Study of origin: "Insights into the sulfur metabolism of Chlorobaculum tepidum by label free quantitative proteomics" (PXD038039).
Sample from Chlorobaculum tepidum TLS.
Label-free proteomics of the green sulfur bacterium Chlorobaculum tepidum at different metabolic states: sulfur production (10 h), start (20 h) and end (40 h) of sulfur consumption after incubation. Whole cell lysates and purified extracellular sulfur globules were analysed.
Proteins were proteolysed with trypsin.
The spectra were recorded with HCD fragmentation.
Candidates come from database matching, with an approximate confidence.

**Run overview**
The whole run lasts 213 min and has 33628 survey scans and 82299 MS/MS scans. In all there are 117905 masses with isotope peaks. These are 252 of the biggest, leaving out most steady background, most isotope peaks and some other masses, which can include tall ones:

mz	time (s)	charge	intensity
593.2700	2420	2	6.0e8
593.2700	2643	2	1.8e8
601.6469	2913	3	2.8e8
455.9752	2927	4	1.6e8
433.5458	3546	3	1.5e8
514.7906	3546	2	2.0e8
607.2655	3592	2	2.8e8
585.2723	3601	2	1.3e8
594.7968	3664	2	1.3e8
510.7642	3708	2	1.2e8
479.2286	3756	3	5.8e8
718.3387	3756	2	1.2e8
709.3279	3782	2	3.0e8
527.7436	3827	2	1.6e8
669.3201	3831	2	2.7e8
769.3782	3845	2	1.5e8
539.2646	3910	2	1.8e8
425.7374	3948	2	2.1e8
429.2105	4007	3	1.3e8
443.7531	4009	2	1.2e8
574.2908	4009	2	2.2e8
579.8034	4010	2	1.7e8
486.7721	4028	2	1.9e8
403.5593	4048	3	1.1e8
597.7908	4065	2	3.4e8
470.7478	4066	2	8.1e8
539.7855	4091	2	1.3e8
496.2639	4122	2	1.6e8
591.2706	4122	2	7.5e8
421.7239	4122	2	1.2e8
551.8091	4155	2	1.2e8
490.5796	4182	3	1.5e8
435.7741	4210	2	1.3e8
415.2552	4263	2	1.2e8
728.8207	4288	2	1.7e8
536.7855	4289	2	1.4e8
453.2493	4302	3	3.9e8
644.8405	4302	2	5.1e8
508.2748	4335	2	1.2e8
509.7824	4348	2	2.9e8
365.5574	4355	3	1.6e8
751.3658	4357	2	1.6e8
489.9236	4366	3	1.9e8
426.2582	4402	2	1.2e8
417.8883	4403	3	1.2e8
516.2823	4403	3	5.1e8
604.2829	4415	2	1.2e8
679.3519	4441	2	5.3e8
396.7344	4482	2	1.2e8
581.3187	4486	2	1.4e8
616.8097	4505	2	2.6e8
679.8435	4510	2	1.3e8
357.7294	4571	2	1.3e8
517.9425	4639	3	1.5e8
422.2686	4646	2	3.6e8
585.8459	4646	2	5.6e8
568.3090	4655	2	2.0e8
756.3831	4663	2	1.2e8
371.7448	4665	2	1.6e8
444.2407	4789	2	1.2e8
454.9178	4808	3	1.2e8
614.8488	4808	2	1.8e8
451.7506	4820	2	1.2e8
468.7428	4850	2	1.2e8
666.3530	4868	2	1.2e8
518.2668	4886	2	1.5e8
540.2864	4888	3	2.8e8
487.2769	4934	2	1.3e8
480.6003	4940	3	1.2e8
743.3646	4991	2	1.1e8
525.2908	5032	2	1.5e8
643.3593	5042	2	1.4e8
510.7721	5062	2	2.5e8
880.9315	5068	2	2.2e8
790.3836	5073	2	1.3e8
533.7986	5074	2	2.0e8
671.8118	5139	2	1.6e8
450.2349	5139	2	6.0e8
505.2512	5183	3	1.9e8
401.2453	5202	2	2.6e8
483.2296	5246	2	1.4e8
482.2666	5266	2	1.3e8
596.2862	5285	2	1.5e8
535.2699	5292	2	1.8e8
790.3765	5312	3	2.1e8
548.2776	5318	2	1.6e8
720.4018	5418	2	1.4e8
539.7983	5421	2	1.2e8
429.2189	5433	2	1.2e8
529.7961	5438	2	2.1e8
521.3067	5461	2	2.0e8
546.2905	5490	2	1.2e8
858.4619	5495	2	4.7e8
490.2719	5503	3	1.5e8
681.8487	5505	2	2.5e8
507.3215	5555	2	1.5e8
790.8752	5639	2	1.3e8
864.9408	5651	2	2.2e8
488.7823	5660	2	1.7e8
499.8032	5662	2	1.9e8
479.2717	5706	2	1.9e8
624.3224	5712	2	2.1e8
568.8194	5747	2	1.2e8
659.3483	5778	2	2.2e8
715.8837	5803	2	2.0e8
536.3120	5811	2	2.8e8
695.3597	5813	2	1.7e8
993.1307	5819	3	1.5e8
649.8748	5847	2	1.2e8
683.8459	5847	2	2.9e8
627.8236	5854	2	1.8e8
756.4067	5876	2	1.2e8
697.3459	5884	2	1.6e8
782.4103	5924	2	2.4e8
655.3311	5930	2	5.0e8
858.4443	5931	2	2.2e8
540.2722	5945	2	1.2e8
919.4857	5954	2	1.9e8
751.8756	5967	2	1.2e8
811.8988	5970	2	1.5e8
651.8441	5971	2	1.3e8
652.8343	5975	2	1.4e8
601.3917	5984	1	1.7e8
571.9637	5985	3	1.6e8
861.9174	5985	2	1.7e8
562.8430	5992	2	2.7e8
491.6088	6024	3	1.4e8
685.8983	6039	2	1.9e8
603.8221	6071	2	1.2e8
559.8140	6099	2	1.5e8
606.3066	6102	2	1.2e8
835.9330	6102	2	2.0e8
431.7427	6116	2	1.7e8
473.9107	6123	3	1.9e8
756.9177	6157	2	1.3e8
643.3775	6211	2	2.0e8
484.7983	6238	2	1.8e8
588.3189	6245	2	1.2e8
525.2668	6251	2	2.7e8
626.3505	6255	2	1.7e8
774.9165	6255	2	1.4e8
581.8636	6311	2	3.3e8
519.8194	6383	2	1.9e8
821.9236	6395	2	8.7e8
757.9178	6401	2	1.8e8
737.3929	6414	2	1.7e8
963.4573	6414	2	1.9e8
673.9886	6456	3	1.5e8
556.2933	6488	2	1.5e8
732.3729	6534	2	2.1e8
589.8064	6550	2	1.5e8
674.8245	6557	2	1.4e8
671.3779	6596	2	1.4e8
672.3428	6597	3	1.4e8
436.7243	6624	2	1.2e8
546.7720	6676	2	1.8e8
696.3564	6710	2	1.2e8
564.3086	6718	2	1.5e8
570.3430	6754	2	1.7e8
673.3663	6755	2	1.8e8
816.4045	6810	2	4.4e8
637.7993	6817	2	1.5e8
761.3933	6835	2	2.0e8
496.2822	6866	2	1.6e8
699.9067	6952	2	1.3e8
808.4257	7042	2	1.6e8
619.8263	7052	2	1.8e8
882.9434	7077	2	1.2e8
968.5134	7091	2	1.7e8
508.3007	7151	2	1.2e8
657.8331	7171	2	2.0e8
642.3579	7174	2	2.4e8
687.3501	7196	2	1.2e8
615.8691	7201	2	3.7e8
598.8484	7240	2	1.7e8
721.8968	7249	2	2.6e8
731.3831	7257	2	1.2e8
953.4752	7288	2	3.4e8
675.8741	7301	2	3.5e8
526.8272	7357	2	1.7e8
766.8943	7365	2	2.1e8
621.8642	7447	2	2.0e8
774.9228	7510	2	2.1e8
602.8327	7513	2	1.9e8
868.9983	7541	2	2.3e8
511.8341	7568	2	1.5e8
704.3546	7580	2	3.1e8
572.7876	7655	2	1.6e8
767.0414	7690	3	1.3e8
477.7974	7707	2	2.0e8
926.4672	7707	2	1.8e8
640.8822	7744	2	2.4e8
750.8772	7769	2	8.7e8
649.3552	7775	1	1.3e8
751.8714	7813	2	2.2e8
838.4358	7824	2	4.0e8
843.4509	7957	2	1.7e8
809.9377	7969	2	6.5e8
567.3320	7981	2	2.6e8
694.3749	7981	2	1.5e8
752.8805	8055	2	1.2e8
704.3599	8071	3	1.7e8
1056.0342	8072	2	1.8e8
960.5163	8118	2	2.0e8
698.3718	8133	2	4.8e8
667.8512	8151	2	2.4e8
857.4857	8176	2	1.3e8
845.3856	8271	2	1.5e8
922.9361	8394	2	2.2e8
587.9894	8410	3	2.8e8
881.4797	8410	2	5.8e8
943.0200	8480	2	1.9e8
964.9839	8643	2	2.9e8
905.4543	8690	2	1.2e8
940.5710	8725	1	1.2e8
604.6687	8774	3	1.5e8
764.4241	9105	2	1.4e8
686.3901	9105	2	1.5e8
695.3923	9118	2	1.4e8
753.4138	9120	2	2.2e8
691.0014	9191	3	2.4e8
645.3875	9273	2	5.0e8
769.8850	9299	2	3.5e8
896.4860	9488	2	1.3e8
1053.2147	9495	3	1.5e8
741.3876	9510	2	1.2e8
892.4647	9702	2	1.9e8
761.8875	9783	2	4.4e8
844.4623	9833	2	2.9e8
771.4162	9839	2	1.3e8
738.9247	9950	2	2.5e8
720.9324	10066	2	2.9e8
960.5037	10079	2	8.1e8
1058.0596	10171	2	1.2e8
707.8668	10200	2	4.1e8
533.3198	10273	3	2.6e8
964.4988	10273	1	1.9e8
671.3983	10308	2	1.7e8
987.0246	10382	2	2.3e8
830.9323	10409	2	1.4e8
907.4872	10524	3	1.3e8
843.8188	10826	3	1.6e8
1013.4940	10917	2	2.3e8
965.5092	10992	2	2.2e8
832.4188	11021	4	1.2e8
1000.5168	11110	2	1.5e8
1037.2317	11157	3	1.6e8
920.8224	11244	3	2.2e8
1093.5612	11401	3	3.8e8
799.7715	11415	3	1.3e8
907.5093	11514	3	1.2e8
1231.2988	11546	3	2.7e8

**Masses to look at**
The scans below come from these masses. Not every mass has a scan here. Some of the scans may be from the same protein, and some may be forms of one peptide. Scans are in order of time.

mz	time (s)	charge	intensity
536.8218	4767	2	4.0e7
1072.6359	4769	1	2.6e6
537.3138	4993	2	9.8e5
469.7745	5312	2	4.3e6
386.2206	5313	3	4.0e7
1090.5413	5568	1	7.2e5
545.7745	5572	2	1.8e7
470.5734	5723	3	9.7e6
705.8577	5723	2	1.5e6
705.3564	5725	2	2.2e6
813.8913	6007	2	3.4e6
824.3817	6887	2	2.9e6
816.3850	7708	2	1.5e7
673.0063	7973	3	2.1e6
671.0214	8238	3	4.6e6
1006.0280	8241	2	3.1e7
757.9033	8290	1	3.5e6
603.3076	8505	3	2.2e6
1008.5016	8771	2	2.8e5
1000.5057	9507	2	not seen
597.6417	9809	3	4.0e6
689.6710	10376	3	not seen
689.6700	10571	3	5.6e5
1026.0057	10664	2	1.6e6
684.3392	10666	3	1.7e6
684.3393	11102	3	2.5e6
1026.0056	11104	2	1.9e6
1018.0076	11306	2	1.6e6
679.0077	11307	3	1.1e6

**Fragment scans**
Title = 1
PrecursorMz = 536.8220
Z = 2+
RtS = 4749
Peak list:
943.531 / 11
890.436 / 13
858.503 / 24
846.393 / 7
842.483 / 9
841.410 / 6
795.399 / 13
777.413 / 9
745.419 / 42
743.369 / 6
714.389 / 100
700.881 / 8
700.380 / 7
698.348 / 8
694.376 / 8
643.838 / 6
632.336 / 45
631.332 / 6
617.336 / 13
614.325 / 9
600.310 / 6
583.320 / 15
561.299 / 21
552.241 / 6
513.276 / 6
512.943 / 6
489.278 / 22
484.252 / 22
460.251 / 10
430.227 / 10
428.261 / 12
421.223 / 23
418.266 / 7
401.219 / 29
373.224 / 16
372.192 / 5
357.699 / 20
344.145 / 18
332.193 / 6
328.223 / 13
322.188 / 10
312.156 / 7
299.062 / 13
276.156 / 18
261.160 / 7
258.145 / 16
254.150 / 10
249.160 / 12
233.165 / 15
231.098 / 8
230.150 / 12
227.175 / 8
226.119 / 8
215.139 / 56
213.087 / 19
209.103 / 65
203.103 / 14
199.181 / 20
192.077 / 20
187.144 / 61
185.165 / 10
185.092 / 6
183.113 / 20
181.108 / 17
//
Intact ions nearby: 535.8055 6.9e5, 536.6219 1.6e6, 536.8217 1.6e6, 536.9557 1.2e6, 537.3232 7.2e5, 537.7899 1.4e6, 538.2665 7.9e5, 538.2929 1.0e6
Interpretation: TLIIATGANAK
Assignment confidence: 0.99
Fragment matches: 187.144 [a2], 215.139 [b2], 328.223 [b3], 332.193 [y3], 460.251 [y5], 561.299 [y6], 614.325 [y7-H2O], 632.336 [y7], 745.419 [y8], 858.503 [y9]

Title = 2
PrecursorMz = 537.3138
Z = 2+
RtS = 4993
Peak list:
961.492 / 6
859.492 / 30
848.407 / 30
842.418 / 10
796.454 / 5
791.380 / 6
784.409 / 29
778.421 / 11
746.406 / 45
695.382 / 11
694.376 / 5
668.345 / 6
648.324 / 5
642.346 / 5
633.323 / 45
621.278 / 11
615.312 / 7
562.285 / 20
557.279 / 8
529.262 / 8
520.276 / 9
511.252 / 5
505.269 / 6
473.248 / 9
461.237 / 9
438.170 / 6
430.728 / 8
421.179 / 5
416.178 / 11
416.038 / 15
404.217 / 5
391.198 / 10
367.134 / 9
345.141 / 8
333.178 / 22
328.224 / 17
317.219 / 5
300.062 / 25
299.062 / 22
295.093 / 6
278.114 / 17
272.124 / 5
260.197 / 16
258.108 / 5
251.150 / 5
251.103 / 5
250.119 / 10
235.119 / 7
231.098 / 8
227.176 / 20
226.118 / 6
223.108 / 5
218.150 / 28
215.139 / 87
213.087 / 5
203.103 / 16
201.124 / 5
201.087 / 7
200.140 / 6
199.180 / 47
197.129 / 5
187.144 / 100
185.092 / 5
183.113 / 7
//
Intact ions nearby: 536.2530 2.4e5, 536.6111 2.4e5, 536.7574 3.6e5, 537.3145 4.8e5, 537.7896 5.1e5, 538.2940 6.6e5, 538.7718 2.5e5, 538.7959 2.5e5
Compared with scan 1, the neutral mass is about 0.98 Da heavier. Recurring here: that scan's b2 and b3. Moved by the same mass: scan 1's y3 to 333.178, y5 to 461.237, y6 to 562.285, y7 to 633.323, y8 to 746.406.
Interpretation: TLIIATGAN[Deamidated]AK
Assignment confidence: 0.99
Fragment matches: 187.144 [a2], 197.129 [b2-H2O], 199.180 [int LI-CO], 200.140 [y2-H2O], 201.124 [y2-NH3], 215.139 [b2], 218.150 [y2], 227.176 [int LI], 258.108 [int AN[Deamidated]A], 328.224 [b3], 333.178 [y3], 345.141 [int TGAN[Deamidated]], 404.217 [y4], 461.237 [y5], 562.285 [y6], 615.312 [y7-H2O], 633.323 [y7], 746.406 [y8], 859.492 [y9]

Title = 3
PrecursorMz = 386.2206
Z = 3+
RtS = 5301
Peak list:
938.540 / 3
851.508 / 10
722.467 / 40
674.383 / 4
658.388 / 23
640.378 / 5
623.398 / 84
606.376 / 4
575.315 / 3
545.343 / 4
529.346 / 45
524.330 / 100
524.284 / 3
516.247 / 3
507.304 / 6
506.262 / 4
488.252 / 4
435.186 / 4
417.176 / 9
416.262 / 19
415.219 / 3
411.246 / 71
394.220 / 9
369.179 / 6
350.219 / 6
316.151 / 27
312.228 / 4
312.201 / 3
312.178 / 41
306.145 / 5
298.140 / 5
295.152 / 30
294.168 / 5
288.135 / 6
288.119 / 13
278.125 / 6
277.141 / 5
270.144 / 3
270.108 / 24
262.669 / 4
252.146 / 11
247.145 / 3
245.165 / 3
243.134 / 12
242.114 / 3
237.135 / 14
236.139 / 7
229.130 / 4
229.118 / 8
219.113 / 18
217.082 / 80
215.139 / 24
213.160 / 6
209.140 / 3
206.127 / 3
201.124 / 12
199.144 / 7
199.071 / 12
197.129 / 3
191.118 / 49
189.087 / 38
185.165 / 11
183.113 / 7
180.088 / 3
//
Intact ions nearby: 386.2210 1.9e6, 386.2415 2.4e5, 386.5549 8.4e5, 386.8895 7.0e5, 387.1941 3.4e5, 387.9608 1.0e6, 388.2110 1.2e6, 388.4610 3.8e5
Interpretation: FASEVVLVHR
Assignment confidence: 0.99
Fragment matches: 185.165 [int VL-CO], 189.087 [int SE-CO], 191.118 [a2], 199.071 [int SE-H2O], 199.144 [int VV], 201.124 [int EV-CO], 206.127 [y3 2+], 209.140 [int VH-CO], 213.160 [int VL], 217.082 [int SE], 219.113 [b2], 229.118 [int EV], 237.135 [int VH], 262.669 [y4 2+], 270.108 [int ASE-H2O], 288.119 [int ASE], 288.135 [b3-H2O], 294.168 [y2-H2O], 295.152 [y2-NH3], 298.140 [int SEV-H2O], 306.145 [b3], 312.178 [y2], 312.201 [y5 2+], 312.228 [int VVL], 316.151 [int SEV], 350.219 [int LVH], 394.220 [y3-NH3], 411.246 [y3], 415.219 [int SEVV], 417.176 [b4-H2O], 435.186 [b4], 507.304 [y4-NH3], 516.247 [b5-H2O], 524.330 [y4], 606.376 [y5-NH3], 623.398 [y5], 722.467 [y6], 851.508 [y7], 938.540 [y8]

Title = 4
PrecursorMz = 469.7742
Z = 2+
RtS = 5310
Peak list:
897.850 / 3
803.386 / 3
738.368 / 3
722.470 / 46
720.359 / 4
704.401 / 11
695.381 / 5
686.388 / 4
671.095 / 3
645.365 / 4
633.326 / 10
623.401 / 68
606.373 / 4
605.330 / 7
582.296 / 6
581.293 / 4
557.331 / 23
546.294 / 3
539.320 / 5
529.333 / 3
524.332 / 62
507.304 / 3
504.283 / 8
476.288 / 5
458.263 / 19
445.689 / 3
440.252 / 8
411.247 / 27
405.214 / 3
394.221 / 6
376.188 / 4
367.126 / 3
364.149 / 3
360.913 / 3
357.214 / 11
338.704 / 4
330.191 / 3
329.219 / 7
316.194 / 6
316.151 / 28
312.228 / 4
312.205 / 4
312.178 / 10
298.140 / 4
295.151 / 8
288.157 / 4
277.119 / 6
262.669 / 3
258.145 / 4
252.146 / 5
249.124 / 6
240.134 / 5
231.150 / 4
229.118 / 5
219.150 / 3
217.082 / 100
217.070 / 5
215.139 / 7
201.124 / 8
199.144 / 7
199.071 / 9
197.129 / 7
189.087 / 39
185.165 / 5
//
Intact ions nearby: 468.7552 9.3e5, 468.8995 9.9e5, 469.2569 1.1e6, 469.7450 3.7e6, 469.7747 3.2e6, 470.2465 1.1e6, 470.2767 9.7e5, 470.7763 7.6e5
Relative to scan 3, the neutral mass is about 218.11 Da lighter. The two peak together, so the shorter may have broken off the longer in the ion source. Recurring here: scan 3's y2, y3, y4, y4 2+, y5, y5 2+ and y6. Moved by the same mass: that scan's b4 to 217.082 (b2 here).
Interpretation: SEVVLVHR
Assignment confidence: 0.99
Fragment matches: 189.087 [a2], 199.071 [b2-H2O], 199.144 [int VV], 201.124 [int EV-CO], 217.082 [b2], 229.118 [int EV], 262.669 [y4 2+], 288.157 [a3], 295.151 [y2-NH3], 298.140 [b3-H2O], 312.178 [y2], 312.205 [y5 2+], 312.228 [int VVL], 316.151 [b3], 394.221 [y3-NH3], 411.247 [y3], 507.304 [y4-NH3], 524.332 [y4], 606.373 [y5-NH3], 623.401 [y5], 722.470 [y6]

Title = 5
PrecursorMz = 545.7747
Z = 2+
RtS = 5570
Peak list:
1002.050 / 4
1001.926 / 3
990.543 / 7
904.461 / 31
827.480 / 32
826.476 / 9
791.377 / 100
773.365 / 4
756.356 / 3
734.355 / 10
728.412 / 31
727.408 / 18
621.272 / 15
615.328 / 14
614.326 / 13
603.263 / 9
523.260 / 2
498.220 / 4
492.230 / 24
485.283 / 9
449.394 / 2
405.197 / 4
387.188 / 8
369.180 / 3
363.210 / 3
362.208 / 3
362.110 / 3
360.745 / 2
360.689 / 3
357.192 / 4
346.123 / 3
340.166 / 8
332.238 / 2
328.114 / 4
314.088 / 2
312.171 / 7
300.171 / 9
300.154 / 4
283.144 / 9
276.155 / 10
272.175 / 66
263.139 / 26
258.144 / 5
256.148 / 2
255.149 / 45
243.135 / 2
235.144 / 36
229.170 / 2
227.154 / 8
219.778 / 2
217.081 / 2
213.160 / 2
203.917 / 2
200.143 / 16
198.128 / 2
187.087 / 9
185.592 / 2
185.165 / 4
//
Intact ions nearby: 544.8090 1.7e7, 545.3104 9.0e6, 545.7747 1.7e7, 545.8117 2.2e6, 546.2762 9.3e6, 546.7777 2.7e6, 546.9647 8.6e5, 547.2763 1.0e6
Interpretation: WLGIESEEK
Assignment confidence: 0.99
Fragment matches: 217.081 [int ES], 243.135 [int IE], 258.144 [y2-H2O], 272.175 [a2], 276.155 [y2], 300.154 [int GIE], 300.171 [b2], 328.114 [int ESE-H2O], 346.123 [int ESE], 357.192 [b3], 387.188 [y3-H2O], 405.197 [y3], 492.230 [y4], 603.263 [y5-H2O], 621.272 [y5], 734.355 [y6], 773.365 [y7-H2O], 791.377 [y7], 904.461 [y8]
Another precursor seems to contribute: VYVIEVNPR (2+, m/z 544.81): 263.139 [b2], 362.208 [b3], 485.283 [y4], 614.326 [y5], 727.408 [y6], 826.476 [y7]

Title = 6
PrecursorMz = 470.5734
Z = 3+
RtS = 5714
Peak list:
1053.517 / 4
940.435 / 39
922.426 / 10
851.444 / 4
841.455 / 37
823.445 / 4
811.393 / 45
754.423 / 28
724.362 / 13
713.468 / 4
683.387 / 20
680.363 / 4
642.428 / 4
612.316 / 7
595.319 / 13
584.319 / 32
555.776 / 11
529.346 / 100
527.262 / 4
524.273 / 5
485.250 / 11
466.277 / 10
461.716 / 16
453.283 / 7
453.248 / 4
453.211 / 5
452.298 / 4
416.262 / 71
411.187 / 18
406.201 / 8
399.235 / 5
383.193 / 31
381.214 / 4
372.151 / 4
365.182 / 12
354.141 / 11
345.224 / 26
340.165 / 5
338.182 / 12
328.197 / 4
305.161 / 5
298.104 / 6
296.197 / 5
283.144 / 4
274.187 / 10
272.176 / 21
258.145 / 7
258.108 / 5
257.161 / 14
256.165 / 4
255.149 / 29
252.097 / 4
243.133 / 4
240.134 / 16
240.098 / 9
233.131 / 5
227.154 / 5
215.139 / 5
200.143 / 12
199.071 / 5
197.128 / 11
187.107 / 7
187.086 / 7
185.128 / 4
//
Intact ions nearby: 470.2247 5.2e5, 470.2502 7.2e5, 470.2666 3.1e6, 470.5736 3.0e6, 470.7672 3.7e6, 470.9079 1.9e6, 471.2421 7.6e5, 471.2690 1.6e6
Compared with scan 5, this peptide measures about 319.16 Da heavier. Moved by the same mass: that scan's y2 to 595.319 (y4 here), y3 to 724.362 (y5 here), y4 to 811.393 (y6 here), y5 to 940.435 (y7 here), y6 to 1053.517 (y8 here).
Interpretation: WLGIESEEKYR
Assignment confidence: 0.99
Fragment matches: 272.176 [a2], 338.182 [y2], 406.201 [y6 2+], 461.716 [y7-H2O 2+], 466.277 [y3], 527.262 [y8 2+], 555.776 [y9 2+], 595.319 [y4], 612.316 [y10 2+], 724.362 [y5], 811.393 [y6], 922.426 [y7-H2O], 940.435 [y7], 1053.517 [y8]
Another precursor seems to contribute: VSAVVYFR (2+, m/z 470.77): 187.107 [b2], 258.145 [b3], 485.250 [y3], 584.319 [y4], 683.387 [y5], 754.423 [y6], 841.455 [y7]

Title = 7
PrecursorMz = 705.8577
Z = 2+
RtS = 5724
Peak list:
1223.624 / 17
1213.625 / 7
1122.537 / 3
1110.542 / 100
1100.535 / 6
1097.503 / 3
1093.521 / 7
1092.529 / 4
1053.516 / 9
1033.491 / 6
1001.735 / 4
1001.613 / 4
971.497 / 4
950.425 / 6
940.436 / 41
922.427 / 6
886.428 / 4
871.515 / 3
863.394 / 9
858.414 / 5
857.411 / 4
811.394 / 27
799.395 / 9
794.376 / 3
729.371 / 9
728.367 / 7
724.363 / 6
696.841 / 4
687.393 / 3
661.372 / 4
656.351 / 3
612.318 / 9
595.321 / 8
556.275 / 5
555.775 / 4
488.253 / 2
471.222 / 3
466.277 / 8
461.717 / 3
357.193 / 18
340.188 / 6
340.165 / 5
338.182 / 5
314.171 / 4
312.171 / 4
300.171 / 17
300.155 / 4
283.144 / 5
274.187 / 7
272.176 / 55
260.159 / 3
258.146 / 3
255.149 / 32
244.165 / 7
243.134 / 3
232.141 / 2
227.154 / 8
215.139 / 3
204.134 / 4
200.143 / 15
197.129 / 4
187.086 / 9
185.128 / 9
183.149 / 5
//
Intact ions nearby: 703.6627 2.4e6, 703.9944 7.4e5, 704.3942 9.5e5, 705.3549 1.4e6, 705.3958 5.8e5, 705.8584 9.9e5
Interpretation: WLGIESEEKYR as its M+1 isotope
Assignment confidence: 0.99
Fragment matches: 215.139 [int IE-CO], 243.134 [int IE], 258.146 [int EK], 272.176 [a2], 300.155 [int GIE], 300.171 [b2], 338.182 [y2], 357.193 [b3], 461.717 [y7-H2O 2+], 466.277 [y3], 555.775 [y9 2+], 556.275 [y9 2+ isotope], 595.321 [y4], 612.318 [y10 2+], 696.841 [precursor-NH3 2+], 724.363 [y5], 794.376 [y6-NH3], 811.394 [y6], 922.427 [y7-H2O], 940.436 [y7], 1053.516 [y8], 1092.529 [y9-H2O], 1093.521 [y9-NH3], 1110.542 [y9], 1223.624 [y10]

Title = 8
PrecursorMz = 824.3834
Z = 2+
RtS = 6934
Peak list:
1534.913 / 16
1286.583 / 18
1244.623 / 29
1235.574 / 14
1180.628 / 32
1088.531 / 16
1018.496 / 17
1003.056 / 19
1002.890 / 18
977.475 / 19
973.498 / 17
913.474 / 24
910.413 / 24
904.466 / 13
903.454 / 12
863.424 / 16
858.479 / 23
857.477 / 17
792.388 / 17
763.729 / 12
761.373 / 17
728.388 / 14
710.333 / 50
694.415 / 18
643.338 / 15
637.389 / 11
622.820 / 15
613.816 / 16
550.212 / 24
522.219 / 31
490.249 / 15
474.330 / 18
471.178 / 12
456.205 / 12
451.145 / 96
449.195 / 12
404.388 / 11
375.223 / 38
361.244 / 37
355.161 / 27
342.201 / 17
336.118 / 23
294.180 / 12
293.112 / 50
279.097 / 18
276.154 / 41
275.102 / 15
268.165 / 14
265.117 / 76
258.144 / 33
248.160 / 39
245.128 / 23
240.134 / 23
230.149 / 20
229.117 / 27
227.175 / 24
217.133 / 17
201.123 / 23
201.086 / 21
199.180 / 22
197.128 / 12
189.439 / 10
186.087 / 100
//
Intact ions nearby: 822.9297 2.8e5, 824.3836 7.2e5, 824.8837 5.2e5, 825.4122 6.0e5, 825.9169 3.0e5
Interpretation: GQLDM[Oxidation]DDYGYILTK
Assignment confidence: 0.99
Fragment matches: 186.087 [b2], 230.149 [y2-H2O], 248.160 [y2], 361.244 [y3], 474.330 [y4], 637.389 [y5], 694.415 [y6], 857.477 [y7]

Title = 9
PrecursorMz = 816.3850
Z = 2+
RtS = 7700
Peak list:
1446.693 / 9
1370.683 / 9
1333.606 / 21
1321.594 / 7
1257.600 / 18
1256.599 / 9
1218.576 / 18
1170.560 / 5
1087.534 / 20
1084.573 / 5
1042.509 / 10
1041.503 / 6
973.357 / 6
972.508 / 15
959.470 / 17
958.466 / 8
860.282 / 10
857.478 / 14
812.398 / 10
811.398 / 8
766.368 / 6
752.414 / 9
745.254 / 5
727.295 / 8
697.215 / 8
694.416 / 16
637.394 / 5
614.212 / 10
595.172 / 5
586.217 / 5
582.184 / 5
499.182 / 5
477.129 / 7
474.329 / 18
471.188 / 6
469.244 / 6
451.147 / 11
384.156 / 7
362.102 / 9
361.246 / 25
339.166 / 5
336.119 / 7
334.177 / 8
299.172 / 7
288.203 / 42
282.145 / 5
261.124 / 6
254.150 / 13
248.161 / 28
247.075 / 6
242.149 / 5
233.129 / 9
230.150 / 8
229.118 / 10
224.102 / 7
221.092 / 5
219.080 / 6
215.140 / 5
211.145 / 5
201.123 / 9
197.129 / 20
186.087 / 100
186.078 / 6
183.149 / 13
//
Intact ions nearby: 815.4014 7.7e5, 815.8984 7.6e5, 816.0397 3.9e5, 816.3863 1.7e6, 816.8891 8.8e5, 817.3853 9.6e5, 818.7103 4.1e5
Compared with scan 8, this peptide measures about 16.00 Da lighter. Shared peaks include scan 8's b2, y2, y3, y4, y5, y6 and y7.
Interpretation: GQLDMDDYGYILTK
Assignment confidence: 0.99
Fragment matches: 186.087 [b2], 197.129 [int LT-H2O], 201.123 [int LD-CO], 215.140 [int LT], 219.080 [int DM-CO], 221.092 [int YG], 229.118 [int LD], 230.150 [y2-H2O], 242.149 [int QL], 247.075 [int DM], 248.161 [y2], 282.145 [b3-NH3], 299.172 [b3], 334.177 [int GYI], 336.119 [int DYG], 361.246 [y3], 362.102 [int DMD], 384.156 [int YGY], 451.147 [int DDYG], 474.329 [y4], 477.129 [int DMDD], 499.182 [int DYGY], 637.394 [y5], 694.416 [y6], 857.478 [y7], 972.508 [y8], 1087.534 [y9], 1218.576 [y10], 1333.606 [y11], 1446.693 [y12]

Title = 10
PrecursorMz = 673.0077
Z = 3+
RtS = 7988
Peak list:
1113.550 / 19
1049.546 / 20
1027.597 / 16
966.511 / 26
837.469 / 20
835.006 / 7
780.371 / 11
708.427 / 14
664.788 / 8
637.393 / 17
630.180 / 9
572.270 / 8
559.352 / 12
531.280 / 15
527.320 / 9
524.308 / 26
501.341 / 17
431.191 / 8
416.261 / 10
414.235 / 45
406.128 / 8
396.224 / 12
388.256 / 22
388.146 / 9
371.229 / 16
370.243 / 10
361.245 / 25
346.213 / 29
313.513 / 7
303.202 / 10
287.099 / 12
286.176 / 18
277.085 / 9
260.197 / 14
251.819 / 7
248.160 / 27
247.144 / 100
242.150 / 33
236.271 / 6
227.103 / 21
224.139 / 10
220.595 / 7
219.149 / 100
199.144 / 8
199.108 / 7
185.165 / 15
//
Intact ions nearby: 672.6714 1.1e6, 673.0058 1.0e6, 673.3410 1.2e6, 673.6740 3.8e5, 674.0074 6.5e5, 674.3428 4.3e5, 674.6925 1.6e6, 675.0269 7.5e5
Interpretation: VFVVGGGDTAM[Oxidation]EEALYLTK as its M+1 isotope
Assignment confidence: 0.99
Fragment matches: 199.144 [int VV], 219.149 [a2], 247.144 [b2], 248.160 [y2], 277.085 [int M[Oxidation]E], 287.099 [int GGGD], 346.213 [b3], 361.245 [y3], 406.128 [int M[Oxidation]EE], 524.308 [y4], 637.393 [y5], 708.427 [y6], 837.469 [y7], 966.511 [y8], 1049.546 [y9-CH4SO], 1113.550 [y9]

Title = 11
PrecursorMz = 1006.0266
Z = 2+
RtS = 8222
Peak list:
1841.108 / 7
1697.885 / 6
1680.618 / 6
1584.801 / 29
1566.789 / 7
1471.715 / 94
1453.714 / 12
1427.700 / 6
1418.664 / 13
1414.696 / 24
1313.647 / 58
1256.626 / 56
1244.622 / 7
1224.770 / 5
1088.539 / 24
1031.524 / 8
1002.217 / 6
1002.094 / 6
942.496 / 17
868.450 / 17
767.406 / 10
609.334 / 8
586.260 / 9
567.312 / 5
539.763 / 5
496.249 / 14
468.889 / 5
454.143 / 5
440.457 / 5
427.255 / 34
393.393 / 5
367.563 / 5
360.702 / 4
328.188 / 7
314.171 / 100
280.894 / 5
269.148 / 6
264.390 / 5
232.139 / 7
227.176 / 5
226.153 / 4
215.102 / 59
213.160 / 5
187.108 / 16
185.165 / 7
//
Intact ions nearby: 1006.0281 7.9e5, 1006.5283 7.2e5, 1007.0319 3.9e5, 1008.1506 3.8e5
Interpretation: DVVIIGTGPAGYTSAIYTGR
Assignment confidence: 0.99
Fragment matches: 185.165 [int VI-CO], 187.108 [a2], 213.160 [int VI], 215.102 [b2], 227.176 [int II], 232.139 [y2], 314.171 [b3], 427.255 [b4], 496.249 [y4], 609.334 [y5], 767.406 [y7], 868.450 [y8], 1031.524 [y9], 1088.539 [y10], 1256.626 [y12], 1313.647 [y13], 1414.696 [y14], 1453.714 [y15-H2O], 1471.715 [y15], 1566.789 [y16-H2O], 1584.801 [y16], 1697.885 [y17]

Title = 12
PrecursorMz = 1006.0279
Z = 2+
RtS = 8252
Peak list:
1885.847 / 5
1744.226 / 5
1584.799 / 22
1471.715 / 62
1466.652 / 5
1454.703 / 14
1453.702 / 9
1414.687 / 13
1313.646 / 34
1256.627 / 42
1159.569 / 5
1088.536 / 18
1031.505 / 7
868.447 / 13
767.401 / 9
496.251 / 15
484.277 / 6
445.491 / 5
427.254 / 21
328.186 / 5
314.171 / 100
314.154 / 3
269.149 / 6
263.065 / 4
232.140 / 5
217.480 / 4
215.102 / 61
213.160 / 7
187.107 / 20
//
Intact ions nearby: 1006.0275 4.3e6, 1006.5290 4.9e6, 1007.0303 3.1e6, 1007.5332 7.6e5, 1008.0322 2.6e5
Same precursor as scan 11. The peaks in common include that scan's y8, y9, y10, y12, y13, y14, y15 and y16.
Interpretation: DVVIIGTGPAGYTSAIYTGR
Assignment confidence: 0.99
Fragment matches: 187.107 [a2], 213.160 [int VI], 215.102 [b2], 232.140 [y2], 314.171 [b3], 427.254 [b4], 496.251 [y4], 767.401 [y7], 868.447 [y8], 1031.505 [y9], 1088.536 [y10], 1159.569 [y11], 1256.627 [y12], 1313.646 [y13], 1414.687 [y14], 1453.702 [y15-H2O], 1454.703 [y15-H2O isotope], 1471.715 [y15], 1584.799 [y16]

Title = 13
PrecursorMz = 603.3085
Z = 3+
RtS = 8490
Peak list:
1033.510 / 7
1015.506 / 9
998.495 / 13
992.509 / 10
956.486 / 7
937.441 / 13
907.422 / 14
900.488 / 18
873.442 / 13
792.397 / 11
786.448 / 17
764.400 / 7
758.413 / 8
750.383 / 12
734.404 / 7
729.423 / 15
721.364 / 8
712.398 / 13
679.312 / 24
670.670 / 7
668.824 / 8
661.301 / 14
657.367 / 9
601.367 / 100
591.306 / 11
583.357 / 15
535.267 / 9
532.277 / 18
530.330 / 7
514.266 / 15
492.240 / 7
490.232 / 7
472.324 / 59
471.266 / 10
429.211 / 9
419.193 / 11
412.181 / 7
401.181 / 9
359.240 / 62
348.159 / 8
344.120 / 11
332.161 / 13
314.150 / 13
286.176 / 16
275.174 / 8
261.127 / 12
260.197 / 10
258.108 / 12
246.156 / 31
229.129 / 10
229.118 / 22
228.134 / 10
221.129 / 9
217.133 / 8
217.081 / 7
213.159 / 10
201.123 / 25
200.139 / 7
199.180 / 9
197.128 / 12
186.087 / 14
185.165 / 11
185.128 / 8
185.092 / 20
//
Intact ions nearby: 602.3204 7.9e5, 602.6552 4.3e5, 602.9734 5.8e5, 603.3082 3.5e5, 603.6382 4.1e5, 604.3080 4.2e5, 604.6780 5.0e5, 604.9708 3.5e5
Interpretation: SPFSLM[Oxidation]LDNGQEILAR as its M+1 isotope
Assignment confidence: 0.99
Fragment matches: 185.092 [b2], 185.128 [int LA], 186.087 [int GQ], 201.123 [int SL], 229.118 [int LD], 229.129 [y2-NH3], 246.156 [y2], 258.108 [int QE], 261.127 [int LM[Oxidation]], 314.150 [b3-H2O], 332.161 [b3], 348.159 [int SLM[Oxidation]], 359.240 [y3], 401.181 [b4-H2O], 419.193 [b4], 472.324 [y4], 514.266 [b5-H2O], 532.277 [b5], 583.357 [y5-H2O], 601.367 [y5], 661.301 [b6-H2O], 679.312 [b6], 712.398 [y6-NH3], 729.423 [y6], 764.400 [a7], 786.448 [y7], 792.397 [b7], 900.488 [y8], 907.422 [b8], 998.495 [y9-NH3], 1015.506 [y9]

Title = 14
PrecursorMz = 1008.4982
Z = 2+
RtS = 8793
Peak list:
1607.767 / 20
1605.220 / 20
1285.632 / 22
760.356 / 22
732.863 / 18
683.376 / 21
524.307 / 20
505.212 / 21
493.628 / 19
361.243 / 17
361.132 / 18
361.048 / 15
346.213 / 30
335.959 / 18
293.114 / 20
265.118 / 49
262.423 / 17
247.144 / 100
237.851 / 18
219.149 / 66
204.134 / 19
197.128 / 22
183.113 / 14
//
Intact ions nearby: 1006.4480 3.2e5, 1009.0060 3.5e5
Interpretation: VFVVGGGDTAM[Oxidation]EEALYLTK
Assignment confidence: 0.90
Fragment matches: 219.149 [a2], 247.144 [b2], 346.213 [b3], 361.243 [y3], 524.307 [y4], 1285.632 [y11]

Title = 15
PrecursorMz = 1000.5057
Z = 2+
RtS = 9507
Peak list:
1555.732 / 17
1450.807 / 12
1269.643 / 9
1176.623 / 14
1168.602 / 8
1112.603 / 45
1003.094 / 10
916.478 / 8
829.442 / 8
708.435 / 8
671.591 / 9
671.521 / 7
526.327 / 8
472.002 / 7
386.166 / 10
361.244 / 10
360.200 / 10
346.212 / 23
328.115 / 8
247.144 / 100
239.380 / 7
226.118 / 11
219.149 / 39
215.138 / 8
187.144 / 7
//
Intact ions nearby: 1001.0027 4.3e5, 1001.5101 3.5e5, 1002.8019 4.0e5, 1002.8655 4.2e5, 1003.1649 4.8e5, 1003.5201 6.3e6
Against scan 14, this peptide measures about 15.98 Da lighter. Shared peaks include that scan's b2, b3 and y3. Moved by the same mass: that scan's y11 to 1269.643.
Interpretation: VFVVGGGDTAMEEALYLTK
Assignment confidence: 0.90
Fragment matches: 187.144 [int LT-CO], 215.138 [int LT], 219.149 [a2], 247.144 [b2], 346.212 [b3], 361.244 [y3], 708.435 [y6], 1168.602 [y10], 1269.643 [y11], 1555.732 [y15]

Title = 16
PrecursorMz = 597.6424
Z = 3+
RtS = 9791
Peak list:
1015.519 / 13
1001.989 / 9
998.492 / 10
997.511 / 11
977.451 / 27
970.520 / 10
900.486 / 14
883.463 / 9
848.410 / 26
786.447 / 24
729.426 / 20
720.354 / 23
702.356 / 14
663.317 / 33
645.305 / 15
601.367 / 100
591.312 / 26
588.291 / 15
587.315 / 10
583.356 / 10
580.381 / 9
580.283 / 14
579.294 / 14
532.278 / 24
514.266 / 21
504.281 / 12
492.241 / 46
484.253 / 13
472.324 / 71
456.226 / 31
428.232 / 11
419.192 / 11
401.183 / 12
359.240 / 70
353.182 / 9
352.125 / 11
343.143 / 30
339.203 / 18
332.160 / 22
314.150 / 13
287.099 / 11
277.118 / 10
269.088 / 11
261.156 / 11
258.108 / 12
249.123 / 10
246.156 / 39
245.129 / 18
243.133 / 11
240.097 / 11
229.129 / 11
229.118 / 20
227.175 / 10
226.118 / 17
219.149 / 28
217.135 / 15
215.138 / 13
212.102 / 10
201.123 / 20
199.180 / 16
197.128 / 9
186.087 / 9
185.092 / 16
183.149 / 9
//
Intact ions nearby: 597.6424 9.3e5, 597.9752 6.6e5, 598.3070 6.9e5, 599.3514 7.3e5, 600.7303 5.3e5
Interpretation: SPFSLMLDNGQEILAR
Assignment confidence: 0.99
Fragment matches: 185.092 [b2], 186.087 [int GQ], 199.180 [int IL-CO], 201.123 [int SL], 215.138 [int EI-CO], 217.135 [int PF-CO], 227.175 [int IL], 229.118 [int LD], 229.129 [y2-NH3], 240.097 [int QE-H2O], 243.133 [int EI], 245.129 [int PF], 246.156 [y2], 258.108 [int QE], 287.099 [int DNG], 314.150 [b3-H2O], 332.160 [b3], 359.240 [y3], 401.183 [b4-H2O], 419.192 [b4], 472.324 [y4], 504.281 [a5], 514.266 [b5-H2O], 532.278 [b5], 583.356 [y5-H2O], 601.367 [y5], 645.305 [b6-H2O], 663.317 [b6], 729.426 [y6], 786.447 [y7], 883.463 [y8-NH3], 900.486 [y8], 997.511 [y9-H2O], 998.492 [y9-NH3], 1015.519 [y9]

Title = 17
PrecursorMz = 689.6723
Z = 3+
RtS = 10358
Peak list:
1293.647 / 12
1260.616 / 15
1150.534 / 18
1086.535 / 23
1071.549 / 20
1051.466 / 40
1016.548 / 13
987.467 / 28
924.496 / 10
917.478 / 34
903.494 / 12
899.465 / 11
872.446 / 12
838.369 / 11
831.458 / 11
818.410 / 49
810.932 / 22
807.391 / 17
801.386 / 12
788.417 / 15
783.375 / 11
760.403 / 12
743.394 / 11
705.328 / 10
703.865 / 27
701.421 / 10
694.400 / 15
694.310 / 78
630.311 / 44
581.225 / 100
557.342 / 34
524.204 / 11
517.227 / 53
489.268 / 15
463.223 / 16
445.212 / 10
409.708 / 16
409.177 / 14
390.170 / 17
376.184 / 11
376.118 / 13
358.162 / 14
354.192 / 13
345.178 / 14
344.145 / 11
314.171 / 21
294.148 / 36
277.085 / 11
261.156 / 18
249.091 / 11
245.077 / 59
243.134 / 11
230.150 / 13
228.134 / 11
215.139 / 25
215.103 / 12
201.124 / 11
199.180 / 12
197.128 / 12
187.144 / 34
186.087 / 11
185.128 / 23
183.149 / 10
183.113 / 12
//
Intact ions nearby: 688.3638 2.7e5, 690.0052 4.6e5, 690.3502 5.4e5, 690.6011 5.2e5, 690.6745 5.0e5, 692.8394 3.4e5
Interpretation: ITTM[Oxidation]LNQVVDEILGDDM[Oxidation]K
Assignment confidence: 0.99
Fragment matches: 187.144 [a2], 197.128 [b2-H2O], 215.103 [int VD], 215.139 [b2], 228.134 [int LN], 230.150 [y2-CH4SO], 243.134 [int EI], 245.077 [int DE], 249.091 [int TM[Oxidation]], 294.148 [y2], 314.171 [int VVD], 344.145 [int VDE], 345.178 [y3-CH4SO], 358.162 [int DEI], 409.177 [y3], 445.212 [b4-H2O], 463.223 [b4], 517.227 [y9-H2O 2+], 524.204 [y4], 581.225 [y5], 630.311 [y6-CH4SO], 694.310 [y6], 743.394 [y7-CH4SO], 801.386 [b7-NH3], 807.391 [y7], 818.410 [b7], 899.465 [b8-H2O], 917.478 [b8], 987.467 [y9-CH4SO], 1016.548 [b9], 1051.466 [y9], 1086.535 [y10-CH4SO], 1150.534 [y10], 1260.616 [b11]
Another precursor seems to contribute: M[Oxidation]ELVGEYAGGITLIEDFAHHPTAIR (4+, m/z 689.85): 277.085 [b2], 390.170 [b3], 557.342 [y5], 694.400 [y6], 831.458 [y7], 838.369 [b7]

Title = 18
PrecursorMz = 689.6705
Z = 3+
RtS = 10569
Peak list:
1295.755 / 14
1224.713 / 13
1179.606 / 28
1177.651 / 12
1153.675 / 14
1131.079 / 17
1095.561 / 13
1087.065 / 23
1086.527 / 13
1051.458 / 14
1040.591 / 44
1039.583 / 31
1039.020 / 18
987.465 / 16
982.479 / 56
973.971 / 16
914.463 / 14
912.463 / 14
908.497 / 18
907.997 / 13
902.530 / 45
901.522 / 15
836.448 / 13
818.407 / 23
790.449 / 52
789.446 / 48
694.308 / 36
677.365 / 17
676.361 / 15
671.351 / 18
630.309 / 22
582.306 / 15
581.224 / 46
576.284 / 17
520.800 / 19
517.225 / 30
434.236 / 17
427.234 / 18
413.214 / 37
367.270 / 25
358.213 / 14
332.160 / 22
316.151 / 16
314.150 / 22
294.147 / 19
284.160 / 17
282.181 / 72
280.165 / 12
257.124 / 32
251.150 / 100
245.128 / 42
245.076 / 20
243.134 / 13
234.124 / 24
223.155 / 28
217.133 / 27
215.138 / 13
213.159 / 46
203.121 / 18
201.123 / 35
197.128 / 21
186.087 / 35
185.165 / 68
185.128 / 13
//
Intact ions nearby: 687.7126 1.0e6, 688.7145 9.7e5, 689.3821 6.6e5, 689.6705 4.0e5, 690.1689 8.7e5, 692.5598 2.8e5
Same precursor as scan 17, but 4 min later. Shared peaks include scan 17's b2, b7, y2, y5, y6 and y9.
Interpretation: ITTM[Oxidation]LNQVVDEILGDDM[Oxidation]K
Assignment confidence: 0.90
Fragment matches: 197.128 [b2-H2O], 215.138 [b2], 294.147 [y2], 517.225 [y9-H2O 2+], 581.224 [y5], 630.309 [y6-CH4SO], 694.308 [y6], 818.407 [b7], 987.465 [y9-CH4SO], 1051.458 [y9], 1086.527 [y10-CH4SO]

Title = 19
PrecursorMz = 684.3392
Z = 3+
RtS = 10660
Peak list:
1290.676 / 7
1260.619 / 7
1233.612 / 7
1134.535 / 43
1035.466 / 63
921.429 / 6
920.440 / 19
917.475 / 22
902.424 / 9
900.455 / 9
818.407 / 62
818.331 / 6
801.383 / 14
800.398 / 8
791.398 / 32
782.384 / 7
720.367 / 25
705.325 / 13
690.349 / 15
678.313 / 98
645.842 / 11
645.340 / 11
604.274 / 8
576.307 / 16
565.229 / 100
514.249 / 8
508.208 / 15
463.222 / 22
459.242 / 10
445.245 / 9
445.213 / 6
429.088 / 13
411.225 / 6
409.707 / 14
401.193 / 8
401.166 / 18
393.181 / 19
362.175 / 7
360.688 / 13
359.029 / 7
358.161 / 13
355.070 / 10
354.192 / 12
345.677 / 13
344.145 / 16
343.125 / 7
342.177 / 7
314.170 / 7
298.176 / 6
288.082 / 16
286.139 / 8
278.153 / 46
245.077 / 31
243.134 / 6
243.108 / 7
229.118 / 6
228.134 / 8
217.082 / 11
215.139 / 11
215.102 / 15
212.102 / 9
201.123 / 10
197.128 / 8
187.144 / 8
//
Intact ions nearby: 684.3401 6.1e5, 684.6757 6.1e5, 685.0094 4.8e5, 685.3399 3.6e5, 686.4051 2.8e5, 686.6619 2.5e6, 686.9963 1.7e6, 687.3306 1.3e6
Relative to scan 18, this peptide measures about 15.99 Da lighter. Recurring here: scan 18's b2 and b7. Shifted by that mass: scan 18's y2 to 278.153, y5 to 565.229, y6 to 678.313, y9 to 1035.466.
Interpretation: ITTM[Oxidation]LNQVVDEILGDDMK
Assignment confidence: 0.99
Fragment matches: 187.144 [a2], 197.128 [b2-H2O], 215.102 [int VD], 215.139 [b2], 217.082 [int DE-CO], 228.134 [int LN], 243.108 [int NQ], 243.134 [int EI], 245.077 [int DE], 278.153 [y2], 286.139 [int LGD], 288.082 [int GDD], 298.176 [b3-H2O], 314.170 [int VVD], 342.177 [int NQV], 344.145 [int VDE], 358.161 [int DEI], 362.175 [int TM[Oxidation]L], 393.181 [y3], 401.166 [int LGDD], 445.213 [b4-H2O], 463.222 [b4], 508.208 [y4], 565.229 [y5], 576.307 [b5], 678.313 [y6], 690.349 [b6], 791.398 [y7], 800.398 [b7-H2O], 801.383 [b7-NH3], 818.407 [b7], 900.455 [b8-NH3], 902.424 [y8-H2O], 917.475 [b8], 920.440 [y8], 1035.466 [y9], 1134.535 [y10], 1233.612 [y11], 1260.619 [b11]

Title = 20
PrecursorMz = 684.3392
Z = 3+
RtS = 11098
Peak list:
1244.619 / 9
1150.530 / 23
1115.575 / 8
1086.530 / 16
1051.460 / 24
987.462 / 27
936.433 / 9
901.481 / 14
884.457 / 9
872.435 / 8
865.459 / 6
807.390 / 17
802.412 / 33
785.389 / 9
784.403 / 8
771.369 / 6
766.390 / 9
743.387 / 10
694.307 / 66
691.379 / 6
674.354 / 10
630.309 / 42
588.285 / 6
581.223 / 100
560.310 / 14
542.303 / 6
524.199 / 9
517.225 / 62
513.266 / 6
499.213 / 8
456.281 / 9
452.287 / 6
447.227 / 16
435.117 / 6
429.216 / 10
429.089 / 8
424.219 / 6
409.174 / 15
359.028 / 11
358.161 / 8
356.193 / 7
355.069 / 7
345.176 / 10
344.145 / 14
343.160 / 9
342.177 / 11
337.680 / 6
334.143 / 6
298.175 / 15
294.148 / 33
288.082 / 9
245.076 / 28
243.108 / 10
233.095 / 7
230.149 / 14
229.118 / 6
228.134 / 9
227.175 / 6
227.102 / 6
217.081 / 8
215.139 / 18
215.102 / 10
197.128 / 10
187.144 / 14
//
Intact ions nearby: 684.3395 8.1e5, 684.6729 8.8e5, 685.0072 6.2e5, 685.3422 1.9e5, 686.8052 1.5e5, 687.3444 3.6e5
Relative to scan 18, this peptide measures about 15.99 Da lighter. Recurring here: scan 18's b2, y2, y5, y6 and y9. Shifted by that mass: scan 18's b7 to 802.412.
Interpretation: ITTMLNQVVDEILGDDM[Oxidation]K
Assignment confidence: 0.99
Fragment matches: 187.144 [a2], 197.128 [b2-H2O], 215.102 [int VD], 215.139 [b2], 217.081 [int DE-CO], 227.175 [int IL], 228.134 [int LN], 230.149 [y2-CH4SO], 233.095 [int TM], 243.108 [int NQ], 245.076 [int DE], 288.082 [int GDD], 294.148 [y2], 298.175 [b3-H2O], 334.143 [int TTM], 342.177 [int NQV], 344.145 [int VDE], 345.176 [y3-CH4SO], 356.193 [int LNQ], 358.161 [int DEI], 409.174 [y3], 429.216 [b4-H2O], 435.117 [int GDDM[Oxidation]], 447.227 [b4], 517.225 [y9-H2O 2+], 524.199 [y4], 542.303 [b5-H2O], 560.310 [b5], 581.223 [y5], 630.309 [y6-CH4SO], 674.354 [b6], 694.307 [y6], 743.387 [y7-CH4SO], 784.403 [b7-H2O], 785.389 [b7-NH3], 802.412 [b7], 807.390 [y7], 872.435 [y8-CH4SO], 884.457 [b8-NH3], 901.481 [b8], 936.433 [y8], 987.462 [y9-CH4SO], 1051.460 [y9], 1086.530 [y10-CH4SO], 1115.575 [b10], 1150.530 [y10], 1244.619 [b11]

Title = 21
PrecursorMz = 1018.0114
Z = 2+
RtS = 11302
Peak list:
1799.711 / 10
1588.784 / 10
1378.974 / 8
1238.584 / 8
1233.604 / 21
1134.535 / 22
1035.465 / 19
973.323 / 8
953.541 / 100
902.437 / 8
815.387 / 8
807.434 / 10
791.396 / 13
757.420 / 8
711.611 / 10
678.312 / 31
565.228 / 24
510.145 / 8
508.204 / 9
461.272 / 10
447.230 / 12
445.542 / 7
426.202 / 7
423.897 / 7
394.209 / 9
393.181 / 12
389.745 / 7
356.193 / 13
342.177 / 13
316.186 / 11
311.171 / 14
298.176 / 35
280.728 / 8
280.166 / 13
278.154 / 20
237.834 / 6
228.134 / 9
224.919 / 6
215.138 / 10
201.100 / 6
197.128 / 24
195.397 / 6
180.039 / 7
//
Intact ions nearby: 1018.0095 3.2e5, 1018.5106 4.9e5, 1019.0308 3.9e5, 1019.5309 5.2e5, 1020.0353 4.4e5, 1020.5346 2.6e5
Compared with scan 19, this peptide measures about 15.99 Da lighter. Recurring here: that scan's y3, y4, y5, y6, y7, y9, y10 and y11. Shifted by that mass: scan 19's b4 to 447.230.
Interpretation: ITTMLNQVVDEILGDDMK
Assignment confidence: 0.99
Fragment matches: 197.128 [b2-H2O], 215.138 [b2], 228.134 [int LN], 278.154 [y2], 298.176 [b3-H2O], 316.186 [b3], 342.177 [int NQV], 356.193 [int LNQ], 393.181 [y3], 447.230 [b4], 508.204 [y4], 565.228 [y5], 678.312 [y6], 791.396 [y7], 902.437 [y8-H2O], 1035.465 [y9], 1134.535 [y10], 1233.604 [y11], 1588.784 [y14]

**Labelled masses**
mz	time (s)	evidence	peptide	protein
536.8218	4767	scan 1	TLIIATGANAK	trxB
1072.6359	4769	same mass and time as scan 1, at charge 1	TLIIATGANAK	trxB
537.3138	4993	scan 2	TLIIATGAN[Deamidated]AK	trxB
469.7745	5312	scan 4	SEVVLVHR	trxB
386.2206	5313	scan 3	FASEVVLVHR	trxB
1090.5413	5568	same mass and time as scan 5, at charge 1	WLGIESEEK	trxB
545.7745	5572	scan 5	WLGIESEEK	trxB
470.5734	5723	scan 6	WLGIESEEKYR	trxB
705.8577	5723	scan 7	WLGIESEEKYR as its M+1 isotope	trxB
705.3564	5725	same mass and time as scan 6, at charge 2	WLGIESEEKYR	trxB
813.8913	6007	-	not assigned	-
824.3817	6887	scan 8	GQLDM[Oxidation]DDYGYILTK	trxB
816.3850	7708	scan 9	GQLDMDDYGYILTK	trxB
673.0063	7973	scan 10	VFVVGGGDTAM[Oxidation]EEALYLTK as its M+1 isotope	trxB
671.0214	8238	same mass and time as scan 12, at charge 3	DVVIIGTGPAGYTSAIYTGR	trxB
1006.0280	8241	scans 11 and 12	DVVIIGTGPAGYTSAIYTGR	trxB
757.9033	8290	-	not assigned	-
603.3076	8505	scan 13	SPFSLM[Oxidation]LDNGQEILAR as its M+1 isotope	trxB
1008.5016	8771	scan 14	VFVVGGGDTAM[Oxidation]EEALYLTK	trxB
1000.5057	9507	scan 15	VFVVGGGDTAMEEALYLTK	trxB
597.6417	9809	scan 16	SPFSLMLDNGQEILAR	trxB
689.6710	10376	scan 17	ITTM[Oxidation]LNQVVDEILGDDM[Oxidation]K	trxB
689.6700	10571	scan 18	ITTM[Oxidation]LNQVVDEILGDDM[Oxidation]K	trxB
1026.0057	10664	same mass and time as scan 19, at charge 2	ITTM[Oxidation]LNQVVDEILGDDMK	trxB
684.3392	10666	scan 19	ITTM[Oxidation]LNQVVDEILGDDMK	trxB
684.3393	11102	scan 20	ITTMLNQVVDEILGDDM[Oxidation]K	trxB
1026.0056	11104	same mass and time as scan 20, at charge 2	ITTMLNQVVDEILGDDM[Oxidation]K	trxB
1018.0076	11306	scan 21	ITTMLNQVVDEILGDDMK	trxB
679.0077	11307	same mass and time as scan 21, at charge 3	ITTMLNQVVDEILGDDMK	trxB

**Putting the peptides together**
- Scans 1, 2, 3, 4, 5, 6, 7, 8, 9, 10, 11, 12, 13, 14, 15, 16, 17, 18, 19, 20 and 21: 10 peptides of Thioredoxin reductase (trxB, Q8KE48). These scans cover residues 7-26, 92-129, 149-177, 197-214 and 251-264 of its 311 residues.